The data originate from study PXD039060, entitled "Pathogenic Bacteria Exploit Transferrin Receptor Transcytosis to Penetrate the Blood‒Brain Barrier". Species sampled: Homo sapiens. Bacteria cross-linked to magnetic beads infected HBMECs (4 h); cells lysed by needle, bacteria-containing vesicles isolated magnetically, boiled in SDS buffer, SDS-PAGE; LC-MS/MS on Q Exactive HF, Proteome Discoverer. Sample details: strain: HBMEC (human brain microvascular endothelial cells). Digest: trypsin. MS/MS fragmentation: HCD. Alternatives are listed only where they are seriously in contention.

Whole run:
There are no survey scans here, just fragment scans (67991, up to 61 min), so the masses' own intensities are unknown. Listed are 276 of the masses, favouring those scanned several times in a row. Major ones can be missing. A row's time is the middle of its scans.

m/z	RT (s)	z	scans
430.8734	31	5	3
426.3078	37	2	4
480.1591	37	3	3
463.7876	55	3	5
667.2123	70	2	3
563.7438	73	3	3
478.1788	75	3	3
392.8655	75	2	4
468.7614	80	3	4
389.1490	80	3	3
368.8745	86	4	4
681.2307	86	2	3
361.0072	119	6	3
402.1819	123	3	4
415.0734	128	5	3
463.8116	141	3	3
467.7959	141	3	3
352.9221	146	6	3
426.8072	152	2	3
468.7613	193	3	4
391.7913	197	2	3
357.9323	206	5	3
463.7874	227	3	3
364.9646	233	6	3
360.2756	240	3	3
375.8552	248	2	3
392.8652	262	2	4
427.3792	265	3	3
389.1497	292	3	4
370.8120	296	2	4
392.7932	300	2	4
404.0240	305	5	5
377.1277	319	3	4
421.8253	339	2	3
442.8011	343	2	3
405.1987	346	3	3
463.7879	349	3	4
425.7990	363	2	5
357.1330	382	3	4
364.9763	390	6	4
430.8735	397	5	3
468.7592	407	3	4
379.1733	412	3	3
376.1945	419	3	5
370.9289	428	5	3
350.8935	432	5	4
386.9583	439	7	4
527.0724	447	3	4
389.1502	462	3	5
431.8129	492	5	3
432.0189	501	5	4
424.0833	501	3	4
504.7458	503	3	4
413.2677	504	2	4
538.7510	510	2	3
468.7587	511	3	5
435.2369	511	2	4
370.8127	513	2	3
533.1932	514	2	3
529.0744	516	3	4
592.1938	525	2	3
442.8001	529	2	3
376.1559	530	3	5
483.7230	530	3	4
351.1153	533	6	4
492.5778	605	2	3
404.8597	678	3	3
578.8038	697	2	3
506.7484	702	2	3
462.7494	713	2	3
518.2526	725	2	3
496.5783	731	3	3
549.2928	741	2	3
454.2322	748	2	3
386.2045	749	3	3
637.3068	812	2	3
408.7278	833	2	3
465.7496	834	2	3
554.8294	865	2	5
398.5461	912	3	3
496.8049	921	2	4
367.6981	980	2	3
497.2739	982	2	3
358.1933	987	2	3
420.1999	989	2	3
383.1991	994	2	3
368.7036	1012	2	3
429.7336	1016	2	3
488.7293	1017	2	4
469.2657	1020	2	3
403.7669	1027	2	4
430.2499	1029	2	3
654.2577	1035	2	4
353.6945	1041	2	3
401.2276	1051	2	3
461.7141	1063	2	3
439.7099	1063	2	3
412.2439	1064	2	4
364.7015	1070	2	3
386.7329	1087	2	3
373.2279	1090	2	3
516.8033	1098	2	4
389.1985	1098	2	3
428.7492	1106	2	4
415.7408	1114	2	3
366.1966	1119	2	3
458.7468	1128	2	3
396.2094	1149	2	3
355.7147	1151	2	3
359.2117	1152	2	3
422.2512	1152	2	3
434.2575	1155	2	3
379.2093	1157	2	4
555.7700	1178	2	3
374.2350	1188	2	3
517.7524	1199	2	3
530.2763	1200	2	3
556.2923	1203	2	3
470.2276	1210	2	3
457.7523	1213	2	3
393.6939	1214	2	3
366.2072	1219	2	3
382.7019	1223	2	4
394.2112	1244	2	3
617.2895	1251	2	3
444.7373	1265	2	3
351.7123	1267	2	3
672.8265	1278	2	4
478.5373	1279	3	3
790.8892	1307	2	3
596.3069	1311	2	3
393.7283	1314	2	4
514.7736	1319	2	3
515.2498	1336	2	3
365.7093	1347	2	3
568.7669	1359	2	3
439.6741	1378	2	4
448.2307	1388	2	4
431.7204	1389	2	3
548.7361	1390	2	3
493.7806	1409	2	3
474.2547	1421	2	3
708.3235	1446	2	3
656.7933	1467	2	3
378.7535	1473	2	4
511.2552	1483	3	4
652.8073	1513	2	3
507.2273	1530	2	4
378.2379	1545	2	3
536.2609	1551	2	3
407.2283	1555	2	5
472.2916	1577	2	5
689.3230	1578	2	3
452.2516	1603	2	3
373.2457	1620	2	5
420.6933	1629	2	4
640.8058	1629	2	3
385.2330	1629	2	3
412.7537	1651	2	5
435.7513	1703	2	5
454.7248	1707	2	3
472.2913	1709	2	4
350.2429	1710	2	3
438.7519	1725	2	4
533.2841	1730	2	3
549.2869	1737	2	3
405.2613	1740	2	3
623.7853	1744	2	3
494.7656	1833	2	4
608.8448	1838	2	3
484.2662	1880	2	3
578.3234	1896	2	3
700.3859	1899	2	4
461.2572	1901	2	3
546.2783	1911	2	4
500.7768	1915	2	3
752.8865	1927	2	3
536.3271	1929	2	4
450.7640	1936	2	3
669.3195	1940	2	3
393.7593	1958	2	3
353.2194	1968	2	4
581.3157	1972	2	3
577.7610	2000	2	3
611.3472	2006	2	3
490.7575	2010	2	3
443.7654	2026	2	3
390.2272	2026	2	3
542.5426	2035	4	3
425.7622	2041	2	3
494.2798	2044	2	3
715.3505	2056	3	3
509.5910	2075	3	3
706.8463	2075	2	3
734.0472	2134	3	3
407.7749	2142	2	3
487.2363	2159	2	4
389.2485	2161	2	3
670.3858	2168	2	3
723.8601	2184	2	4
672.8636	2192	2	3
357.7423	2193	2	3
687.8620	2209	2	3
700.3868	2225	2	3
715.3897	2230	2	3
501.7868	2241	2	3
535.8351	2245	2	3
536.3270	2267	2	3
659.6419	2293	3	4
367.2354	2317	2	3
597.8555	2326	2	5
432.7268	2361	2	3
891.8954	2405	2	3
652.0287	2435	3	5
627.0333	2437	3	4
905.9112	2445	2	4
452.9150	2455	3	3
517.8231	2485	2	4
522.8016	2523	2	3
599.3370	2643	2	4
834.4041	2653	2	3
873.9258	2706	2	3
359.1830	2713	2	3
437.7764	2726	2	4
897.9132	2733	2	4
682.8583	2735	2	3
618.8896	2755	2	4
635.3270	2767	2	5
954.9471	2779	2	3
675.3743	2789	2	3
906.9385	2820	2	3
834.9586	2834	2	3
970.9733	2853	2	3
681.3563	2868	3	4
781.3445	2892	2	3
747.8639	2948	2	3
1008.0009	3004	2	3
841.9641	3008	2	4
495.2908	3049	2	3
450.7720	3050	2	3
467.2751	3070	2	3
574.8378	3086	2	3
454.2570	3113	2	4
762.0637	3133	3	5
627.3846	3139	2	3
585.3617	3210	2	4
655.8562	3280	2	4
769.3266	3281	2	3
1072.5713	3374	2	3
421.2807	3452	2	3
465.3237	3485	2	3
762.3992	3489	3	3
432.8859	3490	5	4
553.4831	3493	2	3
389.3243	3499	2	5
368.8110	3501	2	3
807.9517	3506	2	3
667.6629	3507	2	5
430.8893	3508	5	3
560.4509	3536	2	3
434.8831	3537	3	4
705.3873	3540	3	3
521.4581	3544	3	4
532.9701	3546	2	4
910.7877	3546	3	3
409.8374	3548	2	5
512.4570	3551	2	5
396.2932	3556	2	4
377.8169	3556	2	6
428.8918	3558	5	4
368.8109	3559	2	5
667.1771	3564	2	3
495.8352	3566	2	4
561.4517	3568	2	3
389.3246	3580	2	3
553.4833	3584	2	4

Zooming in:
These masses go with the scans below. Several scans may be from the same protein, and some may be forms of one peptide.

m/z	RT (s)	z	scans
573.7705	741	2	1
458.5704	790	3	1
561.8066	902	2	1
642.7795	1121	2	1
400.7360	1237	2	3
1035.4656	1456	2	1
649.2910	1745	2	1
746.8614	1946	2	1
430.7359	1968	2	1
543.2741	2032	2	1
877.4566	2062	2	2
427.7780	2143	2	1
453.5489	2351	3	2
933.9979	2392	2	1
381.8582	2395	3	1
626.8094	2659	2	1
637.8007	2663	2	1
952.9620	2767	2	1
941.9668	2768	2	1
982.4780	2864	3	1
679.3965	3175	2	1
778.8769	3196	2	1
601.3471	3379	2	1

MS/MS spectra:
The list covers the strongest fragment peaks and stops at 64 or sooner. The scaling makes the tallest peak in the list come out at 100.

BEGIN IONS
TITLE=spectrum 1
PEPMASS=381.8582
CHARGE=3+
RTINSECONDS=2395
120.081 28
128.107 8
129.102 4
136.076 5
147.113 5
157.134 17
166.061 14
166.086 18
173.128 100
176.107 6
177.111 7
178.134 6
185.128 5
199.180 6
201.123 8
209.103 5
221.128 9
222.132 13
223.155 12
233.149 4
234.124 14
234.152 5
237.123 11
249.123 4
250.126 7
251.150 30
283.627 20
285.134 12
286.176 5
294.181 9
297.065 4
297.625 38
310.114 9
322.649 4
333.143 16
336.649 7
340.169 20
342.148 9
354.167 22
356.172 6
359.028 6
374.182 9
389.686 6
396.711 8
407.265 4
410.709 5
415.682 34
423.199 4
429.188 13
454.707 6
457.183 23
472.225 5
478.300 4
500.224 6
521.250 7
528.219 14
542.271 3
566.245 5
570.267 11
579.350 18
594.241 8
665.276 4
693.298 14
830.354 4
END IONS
Assignments:
166.09  y1
237.12  y2
374.18  y3
521.25  y4
693.30  y6
830.35  y7
415.68  y7++
472.23  y8++
201.12  b2
356.17  y3-H2O
173.13  a2
310.11  int HGD
423.20  int LHGD
457.18  int HGDF
120.08  immonium F
First choice: SLLHGDFHAF [confident, 99%]
Protein: Amino acid transporter heavy chain SLC3A2 (SLC3A2, P08195)

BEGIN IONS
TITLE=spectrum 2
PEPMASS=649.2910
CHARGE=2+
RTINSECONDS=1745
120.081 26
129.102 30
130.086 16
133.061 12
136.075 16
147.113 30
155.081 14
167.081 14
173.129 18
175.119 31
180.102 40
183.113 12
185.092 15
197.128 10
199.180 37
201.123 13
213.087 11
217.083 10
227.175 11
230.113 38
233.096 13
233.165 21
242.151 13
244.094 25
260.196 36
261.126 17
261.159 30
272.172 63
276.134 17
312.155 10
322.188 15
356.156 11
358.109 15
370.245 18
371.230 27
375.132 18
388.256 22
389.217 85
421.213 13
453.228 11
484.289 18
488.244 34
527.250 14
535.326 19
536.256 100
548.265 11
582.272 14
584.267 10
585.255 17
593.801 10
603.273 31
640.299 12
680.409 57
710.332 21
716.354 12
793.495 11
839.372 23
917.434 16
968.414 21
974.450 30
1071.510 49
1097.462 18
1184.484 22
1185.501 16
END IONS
Assignments:
175.12  y1
322.19  y2
453.23  y3
582.27  y4
710.33  y5
839.37  y6
968.41  y7
1097.46  y8
1184.48  y9
201.12  b2
183.11  b2-H2O
312.16  b3-H2O
173.13  a2
120.08  immonium F
First choice: LSEEEQEMFR [confident, 99%]
Protein: Serine/threonine-protein kinase N2 (PKN2, Q16513)

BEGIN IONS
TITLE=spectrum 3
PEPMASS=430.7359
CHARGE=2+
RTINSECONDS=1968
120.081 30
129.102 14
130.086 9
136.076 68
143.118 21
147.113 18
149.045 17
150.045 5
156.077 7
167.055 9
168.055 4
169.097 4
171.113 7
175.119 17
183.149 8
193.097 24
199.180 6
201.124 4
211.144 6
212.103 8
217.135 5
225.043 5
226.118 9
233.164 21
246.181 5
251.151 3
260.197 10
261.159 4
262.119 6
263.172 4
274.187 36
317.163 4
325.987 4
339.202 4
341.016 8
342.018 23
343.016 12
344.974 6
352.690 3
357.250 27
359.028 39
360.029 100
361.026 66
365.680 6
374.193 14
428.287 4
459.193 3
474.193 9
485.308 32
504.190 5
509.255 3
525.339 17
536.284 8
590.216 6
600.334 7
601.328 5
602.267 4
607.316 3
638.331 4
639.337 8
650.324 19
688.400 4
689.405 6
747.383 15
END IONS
Assignments:
175.12  y1
274.19  y2
536.28  y4
650.32  y5
747.38  y6
374.19  y6++
211.14  b2
365.68  y6-NH3++
183.15  a2
120.08  immonium F
First choice: IPNFDVR [confident, 98%]
Protein: DNA topoisomerase 2-alpha (TOP2A, P11388)

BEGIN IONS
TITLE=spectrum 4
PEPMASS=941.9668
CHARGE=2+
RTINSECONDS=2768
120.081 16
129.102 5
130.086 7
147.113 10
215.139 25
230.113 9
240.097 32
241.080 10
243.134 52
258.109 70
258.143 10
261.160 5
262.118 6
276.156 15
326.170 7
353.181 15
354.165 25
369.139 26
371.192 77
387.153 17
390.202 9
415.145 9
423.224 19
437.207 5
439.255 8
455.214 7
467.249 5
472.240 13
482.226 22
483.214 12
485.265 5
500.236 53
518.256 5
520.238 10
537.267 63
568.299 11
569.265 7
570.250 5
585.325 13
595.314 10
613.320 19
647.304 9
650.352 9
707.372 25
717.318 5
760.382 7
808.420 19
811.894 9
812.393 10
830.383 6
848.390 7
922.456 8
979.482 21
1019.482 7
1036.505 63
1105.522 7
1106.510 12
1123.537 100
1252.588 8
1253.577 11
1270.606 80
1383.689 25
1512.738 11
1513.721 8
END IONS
Assignments:
147.11  y1
276.16  y2
423.22  y3
537.27  y4
650.35  y5
707.37  y6
808.42  y7
922.46  y8
979.48  y9
1036.51  y10
1123.54  y11
1270.61  y12
1383.69  y13
1512.74  y14
243.13  b2
371.19  b3
500.24  b4
613.32  b5
760.38  b6
129.10  y1-H2O
130.09  y1-NH3
258.14  y2-H2O
520.24  y4-NH3
1019.48  y10-NH3
1105.52  y11-H2O
1106.51  y11-NH3
1252.59  y12-H2O
1253.58  y12-NH3
811.89  y15-H2O++
812.39  y15-NH3++
353.18  b3-H2O
354.17  b3-NH3
482.23  b4-H2O
483.21  b4-NH3
595.31  b5-H2O
215.14  a2
472.24  a4
585.33  a5
230.11  int EQ-CO
240.10  int EQ-H2O
258.11  int EQ
261.16  int LF
262.12  int NF
369.14  int EQE-H2O
387.15  int EQE
390.20  int ELF
120.08  immonium F
First choice: LEQELFSGGNTGINFEK [confident, 99%]
Protein: ATP-dependent RNA helicase DDX3X (DDX3X, O00571) (or a close relative)

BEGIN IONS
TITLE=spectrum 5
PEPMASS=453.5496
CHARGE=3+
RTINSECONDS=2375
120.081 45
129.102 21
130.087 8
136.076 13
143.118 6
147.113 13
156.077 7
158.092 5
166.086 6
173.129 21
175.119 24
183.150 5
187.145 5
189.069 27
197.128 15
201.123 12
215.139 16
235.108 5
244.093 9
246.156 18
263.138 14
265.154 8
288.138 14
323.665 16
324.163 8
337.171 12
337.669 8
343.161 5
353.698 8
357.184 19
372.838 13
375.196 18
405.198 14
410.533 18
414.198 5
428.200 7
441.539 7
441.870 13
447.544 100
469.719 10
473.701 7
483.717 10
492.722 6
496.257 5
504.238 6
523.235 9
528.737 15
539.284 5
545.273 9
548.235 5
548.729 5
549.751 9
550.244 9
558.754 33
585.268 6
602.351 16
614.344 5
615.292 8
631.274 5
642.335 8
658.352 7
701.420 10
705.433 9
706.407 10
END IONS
Assignments:
175.12  y1
246.16  y2
375.20  y3
473.70  y7++
523.24  y8++
558.75  y9++
372.84  y9+++
615.29  y10++
410.53  y10+++
158.09  y1-NH3
357.18  y3-H2O
549.75  y9-H2O++
550.24  y9-NH3++
215.14  a2
447.54  precursor-H2O+++
136.08  immonium Y
First choice: ELAVQIYEEAR plus a calcium ion in place of two protons (+37.947 Da), site not determined [probable, 90%]
Protein: ATP-dependent RNA helicase DDX3X (DDX3X, O00571) (or a close relative)

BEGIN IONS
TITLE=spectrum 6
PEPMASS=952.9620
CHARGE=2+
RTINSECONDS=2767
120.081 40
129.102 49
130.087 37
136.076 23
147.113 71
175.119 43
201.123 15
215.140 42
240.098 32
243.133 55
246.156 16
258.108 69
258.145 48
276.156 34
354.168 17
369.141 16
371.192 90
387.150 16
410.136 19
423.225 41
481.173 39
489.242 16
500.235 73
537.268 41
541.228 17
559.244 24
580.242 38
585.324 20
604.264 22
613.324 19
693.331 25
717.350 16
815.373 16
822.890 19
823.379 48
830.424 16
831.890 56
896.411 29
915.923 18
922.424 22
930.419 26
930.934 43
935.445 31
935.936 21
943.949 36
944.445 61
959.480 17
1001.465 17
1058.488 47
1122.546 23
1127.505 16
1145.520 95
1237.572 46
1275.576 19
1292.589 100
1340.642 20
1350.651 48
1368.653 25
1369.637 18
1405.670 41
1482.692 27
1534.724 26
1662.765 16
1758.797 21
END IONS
Assignments: none
First choice: unidentified

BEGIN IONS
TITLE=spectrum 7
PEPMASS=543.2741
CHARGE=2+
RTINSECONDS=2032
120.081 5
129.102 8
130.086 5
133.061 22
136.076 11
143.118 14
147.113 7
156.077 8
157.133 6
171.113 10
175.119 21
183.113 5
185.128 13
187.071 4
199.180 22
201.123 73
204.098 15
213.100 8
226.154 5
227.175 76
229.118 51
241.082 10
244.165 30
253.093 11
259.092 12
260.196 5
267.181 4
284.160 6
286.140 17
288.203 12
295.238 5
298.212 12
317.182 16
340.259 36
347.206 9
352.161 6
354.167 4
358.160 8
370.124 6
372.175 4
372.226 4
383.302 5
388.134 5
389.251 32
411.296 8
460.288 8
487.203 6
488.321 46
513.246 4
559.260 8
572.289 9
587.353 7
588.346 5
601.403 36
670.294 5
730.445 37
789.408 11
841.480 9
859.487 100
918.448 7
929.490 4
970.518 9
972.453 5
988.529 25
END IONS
Assignments:
156.08  y1
213.10  y2
559.26  y5
972.45  y9
171.11  b2
286.14  b3
670.29  y6-NH3
143.12  a2
120.08  immonium F
First choice: IGDLQAFQGH [likely, 80%]
Protein: Amino acid transporter heavy chain SLC3A2 (SLC3A2, P08195), if the peptide is right

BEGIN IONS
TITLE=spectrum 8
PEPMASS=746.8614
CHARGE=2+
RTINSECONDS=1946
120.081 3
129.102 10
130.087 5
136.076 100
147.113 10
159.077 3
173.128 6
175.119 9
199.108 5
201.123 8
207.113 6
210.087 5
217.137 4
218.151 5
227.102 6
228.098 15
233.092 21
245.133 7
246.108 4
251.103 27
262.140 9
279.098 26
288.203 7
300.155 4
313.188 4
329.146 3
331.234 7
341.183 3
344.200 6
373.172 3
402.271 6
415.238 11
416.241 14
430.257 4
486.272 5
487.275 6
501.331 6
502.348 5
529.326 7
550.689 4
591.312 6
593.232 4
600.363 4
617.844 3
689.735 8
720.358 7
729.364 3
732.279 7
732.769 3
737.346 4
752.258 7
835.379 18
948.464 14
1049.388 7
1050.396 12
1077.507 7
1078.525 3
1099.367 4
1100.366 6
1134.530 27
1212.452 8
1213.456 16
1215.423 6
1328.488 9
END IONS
Assignments:
175.12  y1
288.20  y2
591.31  y5
720.36  y6
835.38  y7
948.46  y8
1077.51  y9
1134.53  y10
159.08  b2
246.11  b3
486.27  y4-H2O
228.10  b3-H2O
341.18  b4-H2O
300.16  int LGE
First choice: ASSLGEIDESSELR [confident, 99%]
Protein: Serine/threonine-protein kinase N2 (PKN2, Q16513)

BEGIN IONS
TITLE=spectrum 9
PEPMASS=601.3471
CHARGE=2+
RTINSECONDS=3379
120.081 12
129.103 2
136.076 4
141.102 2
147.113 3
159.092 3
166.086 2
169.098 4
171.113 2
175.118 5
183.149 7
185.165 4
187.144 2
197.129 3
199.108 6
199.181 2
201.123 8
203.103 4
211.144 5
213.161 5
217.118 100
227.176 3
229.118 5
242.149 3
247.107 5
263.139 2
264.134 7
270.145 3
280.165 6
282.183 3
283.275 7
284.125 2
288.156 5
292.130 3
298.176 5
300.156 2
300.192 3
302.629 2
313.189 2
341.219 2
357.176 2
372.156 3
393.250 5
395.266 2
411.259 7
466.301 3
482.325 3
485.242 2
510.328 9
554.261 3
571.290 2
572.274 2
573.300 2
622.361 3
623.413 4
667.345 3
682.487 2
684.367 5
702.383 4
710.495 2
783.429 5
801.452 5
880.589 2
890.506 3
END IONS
Assignments:
217.12  y2
288.16  y3
292.13  b2
702.38  b6
801.45  b7
199.11  y2-H2O
270.15  y3-H2O
372.16  b3-NH3
485.24  b4-NH3
571.29  b5-H2O
572.27  b5-NH3
684.37  b6-H2O
264.13  a2
141.10  int AP-CO
169.10  int AP
183.15  int PI-CO
185.17  int LV-CO
201.12  int IS
211.14  int PI
213.16  int LV
280.17  int PIS-H2O
282.18  int LAP
298.18  int PIS
300.19  int SLV
411.26  int PISL
510.33  int PISLV
623.41  int PISLVL
136.08  immonium Y
First choice: QYPISLVLAPT [confident, 99%]
Protein: ATP-dependent RNA helicase DDX3X (DDX3X, O00571) (or a close relative)

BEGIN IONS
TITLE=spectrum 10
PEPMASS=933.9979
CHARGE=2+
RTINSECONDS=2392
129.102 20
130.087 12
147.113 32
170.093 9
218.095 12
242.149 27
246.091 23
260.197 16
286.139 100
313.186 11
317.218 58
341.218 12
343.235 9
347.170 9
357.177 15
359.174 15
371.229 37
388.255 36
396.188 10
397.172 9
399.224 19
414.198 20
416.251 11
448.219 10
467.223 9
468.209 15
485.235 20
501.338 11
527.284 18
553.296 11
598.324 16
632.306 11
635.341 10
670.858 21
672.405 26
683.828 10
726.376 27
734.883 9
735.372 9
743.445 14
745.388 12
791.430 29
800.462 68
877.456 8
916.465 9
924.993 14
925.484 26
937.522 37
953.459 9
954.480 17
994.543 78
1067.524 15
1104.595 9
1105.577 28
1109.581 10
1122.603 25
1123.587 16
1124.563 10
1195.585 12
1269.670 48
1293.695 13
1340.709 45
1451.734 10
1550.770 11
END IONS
Assignments:
147.11  y1
260.20  y2
317.22  y3
388.26  y4
501.34  y5
672.41  y7
743.45  y8
800.46  y9
937.52  y10
994.54  y11
1122.60  y12
1269.67  y13
635.34  y13++
1340.71  y14
670.86  y14++
734.88  y15++
791.43  y16++
877.46  y18++
286.14  b3
399.22  b4
527.28  b5
598.32  b6
745.39  b7
1067.52  b10
1195.59  b12
683.83  b14++
1550.77  b16
129.10  y1-H2O
130.09  y1-NH3
371.23  y4-NH3
1105.58  y12-NH3
553.30  y12-NH3++
1451.73  y15-NH3
726.38  y15-NH3++
924.99  precursor-H2O++
925.48  precursor-NH3++
242.15  int LQ
313.19  int LQA
347.17  int QAF
357.18  int DLQ
414.20  int GDLQ
First choice: IGDLQAFQGHGAGNLAGLK [confident, 99%]
Protein: Amino acid transporter heavy chain SLC3A2 (SLC3A2, P08195)

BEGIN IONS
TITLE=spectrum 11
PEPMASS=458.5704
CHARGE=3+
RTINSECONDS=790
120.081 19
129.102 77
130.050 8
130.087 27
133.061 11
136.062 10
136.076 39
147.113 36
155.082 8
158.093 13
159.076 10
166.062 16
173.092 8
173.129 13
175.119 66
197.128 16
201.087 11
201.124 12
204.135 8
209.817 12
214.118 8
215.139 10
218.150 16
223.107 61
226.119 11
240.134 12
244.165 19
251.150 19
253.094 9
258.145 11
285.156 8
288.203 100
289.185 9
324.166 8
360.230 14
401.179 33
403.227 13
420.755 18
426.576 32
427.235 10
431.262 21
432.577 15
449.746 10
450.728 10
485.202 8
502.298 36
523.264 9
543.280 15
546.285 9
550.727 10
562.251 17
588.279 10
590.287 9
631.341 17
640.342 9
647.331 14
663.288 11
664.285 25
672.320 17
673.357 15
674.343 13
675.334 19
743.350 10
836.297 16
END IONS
Assignments:
147.11  y1
218.15  y2
289.19  y3
360.23  y4
431.26  y5
502.30  y6
631.34  y7
543.28  b5
672.32  b6
743.35  b7
129.10  y1-H2O
130.09  y1-NH3
201.12  y2-NH3
First choice: KVAEDEAEAAAAAK [confident, 99%]
Protein: Amino acid transporter heavy chain SLC3A2 (SLC3A2, P08195)

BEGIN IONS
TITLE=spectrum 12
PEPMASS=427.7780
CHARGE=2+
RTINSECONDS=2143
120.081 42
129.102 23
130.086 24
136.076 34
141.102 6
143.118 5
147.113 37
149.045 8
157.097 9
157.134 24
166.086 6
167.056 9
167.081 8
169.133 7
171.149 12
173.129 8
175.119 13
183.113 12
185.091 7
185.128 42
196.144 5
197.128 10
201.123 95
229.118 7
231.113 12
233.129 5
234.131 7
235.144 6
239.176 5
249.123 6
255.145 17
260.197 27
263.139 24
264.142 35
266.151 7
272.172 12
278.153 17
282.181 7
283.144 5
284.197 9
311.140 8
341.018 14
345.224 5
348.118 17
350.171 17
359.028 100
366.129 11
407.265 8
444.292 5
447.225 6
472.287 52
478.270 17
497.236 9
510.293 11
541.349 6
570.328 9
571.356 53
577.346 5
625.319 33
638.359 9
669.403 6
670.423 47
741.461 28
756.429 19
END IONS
Assignments:
175.12  y1
272.17  y2
472.29  y4
571.36  y5
670.42  y6
741.46  y7
185.13  b2
284.20  b3
255.15  y2-NH3
157.13  a2
First choice: IAVVSIPR [confident, 99%]
Protein: Amino acid transporter heavy chain SLC3A2 (SLC3A2, P08195)

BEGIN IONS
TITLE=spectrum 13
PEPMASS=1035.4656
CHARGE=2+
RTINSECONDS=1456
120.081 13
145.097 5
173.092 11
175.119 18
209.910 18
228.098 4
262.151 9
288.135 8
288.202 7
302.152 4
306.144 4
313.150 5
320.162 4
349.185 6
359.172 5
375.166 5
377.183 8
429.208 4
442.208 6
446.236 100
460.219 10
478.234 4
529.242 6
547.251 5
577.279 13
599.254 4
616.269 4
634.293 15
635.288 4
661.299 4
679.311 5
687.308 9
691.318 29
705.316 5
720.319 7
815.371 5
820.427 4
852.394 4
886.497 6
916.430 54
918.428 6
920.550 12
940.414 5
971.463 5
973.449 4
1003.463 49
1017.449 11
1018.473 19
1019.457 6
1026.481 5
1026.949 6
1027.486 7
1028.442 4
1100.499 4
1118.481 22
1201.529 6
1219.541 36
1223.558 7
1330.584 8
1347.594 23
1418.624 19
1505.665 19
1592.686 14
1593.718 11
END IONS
Assignments:
175.12  y1
262.15  y2
349.19  y3
446.24  y4
577.28  y5
634.29  y6
691.32  y7
916.43  y9
1003.46  y10
1118.48  y11
1219.54  y12
1347.59  y13
1418.62  y14
1505.67  y15
1592.69  y16
173.09  b2
320.16  b3
377.18  b4
478.23  b5
429.21  y4-NH3
1201.53  y12-H2O
1330.58  y13-NH3
940.41  y19-H2O++
302.15  b3-H2O
359.17  b4-H2O
460.22  b5-H2O
547.25  b6-H2O
705.32  b8-H2O
145.10  a2
1026.95  precursor-NH3++
288.14  int FGT-H2O
306.14  int FGT
313.15  int SPQ
120.08  immonium F
First choice: TAFGTSSAQTDSPQGGMPSSR [confident, 99%]
Protein: Zinc finger protein 217 (ZNF217, O75362)

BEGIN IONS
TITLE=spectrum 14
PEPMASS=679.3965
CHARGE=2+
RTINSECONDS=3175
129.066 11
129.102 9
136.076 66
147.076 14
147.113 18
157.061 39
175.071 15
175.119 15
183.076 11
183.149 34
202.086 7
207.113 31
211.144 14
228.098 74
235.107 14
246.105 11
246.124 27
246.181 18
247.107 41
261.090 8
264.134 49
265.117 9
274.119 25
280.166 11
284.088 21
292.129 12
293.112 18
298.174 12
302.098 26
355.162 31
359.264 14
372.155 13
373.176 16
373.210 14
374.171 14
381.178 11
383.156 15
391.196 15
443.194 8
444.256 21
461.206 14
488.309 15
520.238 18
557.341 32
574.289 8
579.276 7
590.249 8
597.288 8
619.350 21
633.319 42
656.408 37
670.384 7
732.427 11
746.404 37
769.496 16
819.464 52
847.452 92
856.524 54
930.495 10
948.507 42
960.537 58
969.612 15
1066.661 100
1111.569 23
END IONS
Assignments:
175.12  y1
444.26  y4
557.34  y5
656.41  y6
769.50  y7
856.52  y8
969.61  y9
1066.66  y10
292.13  b2
274.12  b2-H2O
372.16  b3-NH3
264.13  a2
670.38  precursor-H2O++
280.17  int PIS-H2O
298.17  int PIS
136.08  immonium Y
First choice: QYPISLVLAPTR [confident, 99%]
Protein: ATP-dependent RNA helicase DDX3X (DDX3X, O00571) (or a close relative)
Likely also present: SSAYESLMEIVK, 2+, precursor 678.84. Ions: y1 147.11, b2 175.07, y2 246.18, y3 359.26, y4 488.31, y5 619.35, y6 732.43, y7 819.46, y8 948.51, y9 1111.57

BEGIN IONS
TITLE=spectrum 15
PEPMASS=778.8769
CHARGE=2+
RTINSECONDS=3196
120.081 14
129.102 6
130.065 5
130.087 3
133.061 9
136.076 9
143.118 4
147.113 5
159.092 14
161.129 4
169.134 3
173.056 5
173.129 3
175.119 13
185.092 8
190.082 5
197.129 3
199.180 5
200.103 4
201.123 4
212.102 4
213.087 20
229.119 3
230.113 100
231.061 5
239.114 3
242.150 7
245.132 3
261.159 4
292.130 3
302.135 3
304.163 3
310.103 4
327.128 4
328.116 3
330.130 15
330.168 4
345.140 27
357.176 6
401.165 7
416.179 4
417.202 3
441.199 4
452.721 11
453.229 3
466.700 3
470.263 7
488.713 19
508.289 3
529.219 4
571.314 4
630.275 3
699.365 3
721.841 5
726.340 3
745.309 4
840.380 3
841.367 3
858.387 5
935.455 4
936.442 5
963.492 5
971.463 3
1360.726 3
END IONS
Assignments:
133.06  y1
230.11  y2
345.14  y3
699.37  y6
231.06  b2
330.13  b3
401.17  b4
529.22  b5
630.28  b6
745.31  b7
858.39  b8
971.46  b9
212.10  y2-H2O
213.09  y2-NH3
327.13  y3-H2O
328.12  y3-NH3
441.20  y4-NH3
840.38  b8-H2O
841.37  b8-NH3
302.14  a3
200.10  int AQ
201.12  int DL-CO
229.12  int DL
242.15  int LQ
330.17  int TDL
357.18  int QID
416.18  int AQTD
470.26  int DLLQ
First choice: DDVAQTDLLQIDPN [confident, 99%]
Protein: Amino acid transporter heavy chain SLC3A2 (SLC3A2, P08195)

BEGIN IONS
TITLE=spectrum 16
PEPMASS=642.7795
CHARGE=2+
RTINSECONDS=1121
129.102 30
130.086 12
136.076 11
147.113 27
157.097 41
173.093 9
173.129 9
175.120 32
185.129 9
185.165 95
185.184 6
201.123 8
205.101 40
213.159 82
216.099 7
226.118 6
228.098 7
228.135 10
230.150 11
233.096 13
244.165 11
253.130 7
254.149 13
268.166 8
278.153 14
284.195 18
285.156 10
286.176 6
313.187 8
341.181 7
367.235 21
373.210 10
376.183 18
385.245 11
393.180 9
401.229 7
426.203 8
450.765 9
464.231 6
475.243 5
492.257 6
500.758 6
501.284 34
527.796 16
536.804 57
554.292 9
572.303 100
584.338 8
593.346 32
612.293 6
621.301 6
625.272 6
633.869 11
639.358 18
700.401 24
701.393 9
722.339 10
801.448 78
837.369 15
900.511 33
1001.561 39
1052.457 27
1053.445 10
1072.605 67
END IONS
Assignments:
147.11  y1
278.15  y2
393.18  y3
722.34  y6
837.37  y7
1052.46  y9
233.10  b2
129.10  y1-H2O
130.09  y1-NH3
205.10  a2
First choice: TMSQDTEVDMK [probable, 90%]
Protein: Amino acid transporter heavy chain SLC3A2 (SLC3A2, P08195)

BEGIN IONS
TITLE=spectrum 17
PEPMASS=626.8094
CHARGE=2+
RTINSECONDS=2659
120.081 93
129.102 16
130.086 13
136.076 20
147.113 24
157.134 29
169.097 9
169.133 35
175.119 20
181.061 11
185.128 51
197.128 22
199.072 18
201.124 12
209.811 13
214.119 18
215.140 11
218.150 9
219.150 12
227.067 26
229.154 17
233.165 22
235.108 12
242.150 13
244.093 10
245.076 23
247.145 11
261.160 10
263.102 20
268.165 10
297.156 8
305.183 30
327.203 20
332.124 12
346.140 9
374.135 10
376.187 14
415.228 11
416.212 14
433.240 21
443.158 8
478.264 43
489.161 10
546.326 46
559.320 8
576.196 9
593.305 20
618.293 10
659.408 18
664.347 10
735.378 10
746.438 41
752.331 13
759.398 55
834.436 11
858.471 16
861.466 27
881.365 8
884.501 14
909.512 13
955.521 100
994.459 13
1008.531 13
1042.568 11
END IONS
Assignments:
147.11  y1
218.15  y2
305.18  y3
433.24  y4
546.33  y5
659.41  y6
746.44  y7
861.47  y8
1008.53  y9
245.08  b2
129.10  y1-H2O
130.09  y1-NH3
201.12  y2-NH3
415.23  y4-H2O
416.21  y4-NH3
227.07  b2-H2O
374.14  b3-H2O
489.16  b4-H2O
576.20  b5-H2O
618.29  precursor-NH3++
120.08  immonium F
First choice: EDFDSLLQSAK [confident, 99%]
Protein: Amino acid transporter heavy chain SLC3A2 (SLC3A2, P08195)

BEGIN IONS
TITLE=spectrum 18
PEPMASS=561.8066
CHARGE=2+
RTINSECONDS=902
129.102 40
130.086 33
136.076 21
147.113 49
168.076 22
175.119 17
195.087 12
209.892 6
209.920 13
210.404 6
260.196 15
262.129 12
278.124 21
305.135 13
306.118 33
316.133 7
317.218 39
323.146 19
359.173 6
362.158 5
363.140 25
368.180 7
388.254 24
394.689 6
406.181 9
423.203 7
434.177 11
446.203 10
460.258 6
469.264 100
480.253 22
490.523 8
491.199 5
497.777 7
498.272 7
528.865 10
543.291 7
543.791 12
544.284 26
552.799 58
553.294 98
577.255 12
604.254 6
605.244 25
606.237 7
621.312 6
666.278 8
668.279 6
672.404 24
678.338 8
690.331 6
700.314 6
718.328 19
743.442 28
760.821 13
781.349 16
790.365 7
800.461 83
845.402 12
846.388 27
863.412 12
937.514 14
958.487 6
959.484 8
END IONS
Against scan 10, the neutral mass is about 744.38 Da lighter. The peaks in common include that scan's y1, y2, y3, y4, y7, y8, y9 and y10. Moved by the same mass: that scan's b10 to 323.15 (b3 here).
Assignments:
147.11  y1
260.20  y2
317.22  y3
388.25  y4
672.40  y7
743.44  y8
800.46  y9
937.51  y10
469.26  y10++
497.78  y11++
323.15  b3
368.18  b8++
863.41  b10
129.10  y1-H2O
130.09  y1-NH3
168.08  b2-H2O
305.14  b3-H2O
306.12  b3-NH3
362.16  b4-H2O
363.14  b4-NH3
434.18  b5-NH3
491.20  b6-NH3
604.25  b7-H2O
605.24  b7-NH3
718.33  b8-NH3
359.17  b8-H2O++
394.69  b9-H2O++
845.40  b10-H2O
846.39  b10-NH3
423.20  b10-H2O++
958.49  b11-H2O
552.80  precursor-H2O++
553.29  precursor-NH3++
195.09  int GH
First choice: QGHGAGNLAGLK [confident, 99%]
Protein: Amino acid transporter heavy chain SLC3A2 (SLC3A2, P08195)

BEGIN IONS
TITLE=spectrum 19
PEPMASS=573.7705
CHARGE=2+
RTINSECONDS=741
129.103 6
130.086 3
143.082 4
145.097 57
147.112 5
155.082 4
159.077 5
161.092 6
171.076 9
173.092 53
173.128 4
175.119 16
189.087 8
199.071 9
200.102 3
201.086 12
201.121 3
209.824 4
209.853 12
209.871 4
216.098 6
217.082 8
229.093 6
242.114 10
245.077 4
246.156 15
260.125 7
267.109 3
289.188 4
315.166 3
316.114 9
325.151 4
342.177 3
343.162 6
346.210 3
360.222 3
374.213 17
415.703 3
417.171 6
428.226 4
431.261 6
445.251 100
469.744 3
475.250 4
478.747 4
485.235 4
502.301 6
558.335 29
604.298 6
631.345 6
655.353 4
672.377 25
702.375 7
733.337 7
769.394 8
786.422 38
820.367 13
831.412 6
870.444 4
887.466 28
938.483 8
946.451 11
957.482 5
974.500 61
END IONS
Relative to scan 11, the neutral mass is about 227.16 Da lighter. Shared peaks include that scan's y1, y3, y4, y5, y6 and y7. Moved by the same mass: that scan's b5 to 316.11 (b3 here).
Assignments:
147.11  y1
289.19  y3
360.22  y4
431.26  y5
502.30  y6
631.35  y7
702.38  y8
831.41  y9
946.45  y10
201.09  b2
316.11  b3
129.10  y1-H2O
130.09  y1-NH3
201.12  y2-NH3
173.09  a2
First choice: AEDEAEAAAAAK [confident, 99%]
Protein: Amino acid transporter heavy chain SLC3A2 (SLC3A2, P08195)

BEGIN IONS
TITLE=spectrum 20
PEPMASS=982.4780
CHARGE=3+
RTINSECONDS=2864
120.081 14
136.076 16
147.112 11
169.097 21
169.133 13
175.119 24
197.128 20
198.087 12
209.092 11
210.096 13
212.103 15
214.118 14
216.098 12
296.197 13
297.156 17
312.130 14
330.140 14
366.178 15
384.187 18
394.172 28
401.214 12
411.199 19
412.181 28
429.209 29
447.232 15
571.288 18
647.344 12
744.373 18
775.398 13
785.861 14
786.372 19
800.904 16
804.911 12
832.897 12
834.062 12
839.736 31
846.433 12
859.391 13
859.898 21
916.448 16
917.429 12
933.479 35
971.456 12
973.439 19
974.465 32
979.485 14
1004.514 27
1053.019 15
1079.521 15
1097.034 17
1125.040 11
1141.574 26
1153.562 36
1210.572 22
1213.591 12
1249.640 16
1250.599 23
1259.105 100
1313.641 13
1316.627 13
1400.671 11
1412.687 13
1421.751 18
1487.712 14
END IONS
Assignments:
175.12  y1
447.23  y5
647.34  y7
775.40  y8
846.43  y9
933.48  y10
1004.51  y11
1141.57  y12
571.29  y12++
1313.64  y14
1400.67  y15
1487.71  y16
744.37  y16++
800.90  y17++
979.49  y20++
1053.02  y21++
1125.04  y23++
1153.56  y24++
1210.57  y25++
1259.11  y26++
214.12  b3
429.21  b5
971.46  b20++
916.45  y10-NH3
1250.60  y26-NH3++
297.16  b4-H2O
411.20  b5-H2O
412.18  b5-NH3
401.21  a5
198.09  int TN-H2O
212.10  int NP
216.10  int TN
330.14  int GGTN
120.08  immonium F
First choice: VGGTNPNGGSFEEVLSSTAHASAQSLAGGSR [confident, 99%]
Protein: Tumor protein D53 (TPD52L1, Q16890)

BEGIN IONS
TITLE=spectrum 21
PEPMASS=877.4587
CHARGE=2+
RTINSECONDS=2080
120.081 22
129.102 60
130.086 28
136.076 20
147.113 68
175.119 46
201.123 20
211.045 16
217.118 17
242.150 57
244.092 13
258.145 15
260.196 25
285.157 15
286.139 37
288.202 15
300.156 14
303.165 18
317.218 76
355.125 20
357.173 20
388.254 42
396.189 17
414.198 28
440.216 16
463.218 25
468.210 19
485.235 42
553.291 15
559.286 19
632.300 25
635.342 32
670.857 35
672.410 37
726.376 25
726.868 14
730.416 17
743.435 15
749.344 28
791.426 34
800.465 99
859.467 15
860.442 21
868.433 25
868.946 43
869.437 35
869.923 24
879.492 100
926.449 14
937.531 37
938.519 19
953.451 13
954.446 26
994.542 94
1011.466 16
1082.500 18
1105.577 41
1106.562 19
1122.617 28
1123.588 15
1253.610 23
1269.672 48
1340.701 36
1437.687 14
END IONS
Relative to scan 10, this peptide measures about 113.08 Da lighter. The peaks in common include scan 10's y10, y11, y12, y13, y13++, y14, y14++ and y16++. Moved by the same mass: scan 10's b4 to 286.14 (b3 here), b5 to 414.20 (b4 here), b6 to 485.24 (b5 here), b7 to 632.30 (b6 here), b10 to 954.45 (b9 here).
Assignments:
147.11  y1
260.20  y2
317.22  y3
388.25  y4
672.41  y7
743.44  y8
800.47  y9
937.53  y10
994.54  y11
1122.62  y12
1269.67  y13
635.34  y13++
1340.70  y14
670.86  y14++
791.43  y16++
286.14  b3
414.20  b4
485.24  b5
632.30  b6
954.45  b9
1011.47  b10
1082.50  b11
1437.69  b15
129.10  y1-H2O
130.09  y1-NH3
1105.58  y12-NH3
553.29  y12-NH3++
726.38  y15-NH3++
396.19  b4-H2O
468.21  b5-NH3
258.15  a3
926.45  a9
868.43  precursor-H2O++
868.95  precursor-NH3++
242.15  int LQ
285.16  int GNL
120.08  immonium F
First choice: GDLQAFQGHGAGNLAGLK [confident, 99%]
Protein: Amino acid transporter heavy chain SLC3A2 (SLC3A2, P08195)

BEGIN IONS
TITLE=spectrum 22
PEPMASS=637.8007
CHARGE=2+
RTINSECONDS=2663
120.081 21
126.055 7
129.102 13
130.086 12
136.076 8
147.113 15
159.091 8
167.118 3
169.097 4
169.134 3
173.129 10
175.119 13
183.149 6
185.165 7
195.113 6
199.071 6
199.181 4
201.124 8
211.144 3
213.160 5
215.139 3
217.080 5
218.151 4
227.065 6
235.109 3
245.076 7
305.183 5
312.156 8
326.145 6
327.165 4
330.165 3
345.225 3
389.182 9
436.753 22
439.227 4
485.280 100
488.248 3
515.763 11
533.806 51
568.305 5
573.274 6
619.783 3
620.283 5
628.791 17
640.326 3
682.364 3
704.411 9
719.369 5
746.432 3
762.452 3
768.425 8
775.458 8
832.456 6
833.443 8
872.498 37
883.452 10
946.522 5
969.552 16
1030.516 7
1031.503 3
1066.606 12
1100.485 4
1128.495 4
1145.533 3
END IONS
Against scan 17, the neutral mass is about 21.98 Da heavier. The peaks in common include scan 17's b2, y1, y2, y3 and y7. Moved by the same mass: scan 17's y8 to 883.45, y9 to 1030.52.
Assignments:
147.11  y1
218.15  y2
305.18  y3
746.43  y7
883.45  y8
1030.52  y9
515.76  y9++
1145.53  y10
573.27  y10++
245.08  b2
1128.50  b10
129.10  y1-H2O
130.09  y1-NH3
201.12  y2-NH3
227.07  b2-H2O
217.08  a2
1100.49  a10
628.79  precursor-H2O++
120.08  immonium F
First choice: EDFDSLLQSAK with a sodium ion in place of a proton (+21.982 Da) (unlocalised) [probable, 90%]
Protein: Amino acid transporter heavy chain SLC3A2 (SLC3A2, P08195)

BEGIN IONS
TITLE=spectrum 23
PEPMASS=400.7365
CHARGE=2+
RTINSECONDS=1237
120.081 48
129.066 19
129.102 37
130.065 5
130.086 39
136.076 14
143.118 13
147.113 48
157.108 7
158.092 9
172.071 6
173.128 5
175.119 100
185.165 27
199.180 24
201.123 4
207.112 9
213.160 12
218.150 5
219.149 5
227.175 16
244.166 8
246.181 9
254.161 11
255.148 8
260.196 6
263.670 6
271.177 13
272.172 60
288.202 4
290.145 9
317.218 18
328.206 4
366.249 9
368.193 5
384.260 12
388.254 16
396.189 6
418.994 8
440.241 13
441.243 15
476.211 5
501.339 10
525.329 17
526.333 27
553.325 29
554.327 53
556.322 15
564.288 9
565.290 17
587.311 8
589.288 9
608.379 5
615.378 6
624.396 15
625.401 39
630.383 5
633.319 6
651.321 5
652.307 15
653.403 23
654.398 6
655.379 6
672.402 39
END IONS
Compared with scan 18, the neutral mass is about 322.14 Da lighter. Recurring here: scan 18's y1, y2, y3, y4 and y7. Moved by the same mass: that scan's y10 to 615.38 (y6 here).
Assignments:
147.11  y1
260.20  y2
317.22  y3
388.25  y4
501.34  y5
615.38  y6
672.40  y7
129.07  b2
129.10  y1-H2O
130.09  y1-NH3
655.38  y7-NH3
396.19  b5-NH3
158.09  a3
First choice: GAGNLAGLK [confident, 99%]
Protein: Amino acid transporter heavy chain SLC3A2 (SLC3A2, P08195)

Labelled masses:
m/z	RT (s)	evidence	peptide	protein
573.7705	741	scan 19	AEDEAEAAAAAK	SLC3A2
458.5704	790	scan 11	KVAEDEAEAAAAAK	SLC3A2
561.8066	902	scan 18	QGHGAGNLAGLK	SLC3A2
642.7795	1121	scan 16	TMSQDTEVDMK	SLC3A2
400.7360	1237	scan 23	GAGNLAGLK	SLC3A2
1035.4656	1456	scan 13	TAFGTSSAQTDSPQGGMPSSR	ZNF217
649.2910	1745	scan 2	LSEEEQEMFR	PKN2
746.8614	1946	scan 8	ASSLGEIDESSELR	PKN2
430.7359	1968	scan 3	IPNFDVR	TOP2A
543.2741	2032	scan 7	IGDLQAFQGH (uncertain)	SLC3A2, if the peptide is right
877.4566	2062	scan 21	GDLQAFQGHGAGNLAGLK	SLC3A2
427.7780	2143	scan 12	IAVVSIPR	SLC3A2
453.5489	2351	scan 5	ELAVQIYEEAR with a calcium ion in place of two protons (+37.947 Da) (unlocalised)	DDX3X (or a close relative)
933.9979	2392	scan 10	IGDLQAFQGHGAGNLAGLK	SLC3A2
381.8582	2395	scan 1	SLLHGDFHAF	SLC3A2
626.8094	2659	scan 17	EDFDSLLQSAK	SLC3A2
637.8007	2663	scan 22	EDFDSLLQSAK + a sodium ion in place of a proton (+21.982 Da) (site open)	SLC3A2
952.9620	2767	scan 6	unlabelled	-
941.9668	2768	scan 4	LEQELFSGGNTGINFEK	DDX3X (or a close relative)
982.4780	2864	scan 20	VGGTNPNGGSFEEVLSSTAHASAQSLAGGSR	TPD52L1
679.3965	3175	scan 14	QYPISLVLAPTR	DDX3X (or a close relative)
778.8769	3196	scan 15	DDVAQTDLLQIDPN	SLC3A2
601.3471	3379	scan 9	QYPISLVLAPT	DDX3X (or a close relative)

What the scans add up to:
- Scans 1, 10, 11, 12, 15, 16, 17, 18, 19, 21, 22 and 23: 11 peptides of Amino acid transporter heavy chain SLC3A2 (SLC3A2, P08195). These scans cover residues 10-17, 101-111, 147-160, 227-245, 270-283, 288-298 and 535-544 of its 630 residues. Scan 7 may belong here too.
- Scans 2 and 8: 2 peptides of Serine/threonine-protein kinase N2 (PKN2, Q16513). These scans cover residues 581-594 and 966-975 of its 984 residues.
- Scans 4, 5, 9 and 14: 4 peptides of ATP-dependent RNA helicase DDX3X (DDX3X, O00571). These scans cover residues 146-162 and 265-287 of its 662 residues. Each could also come from a close relative.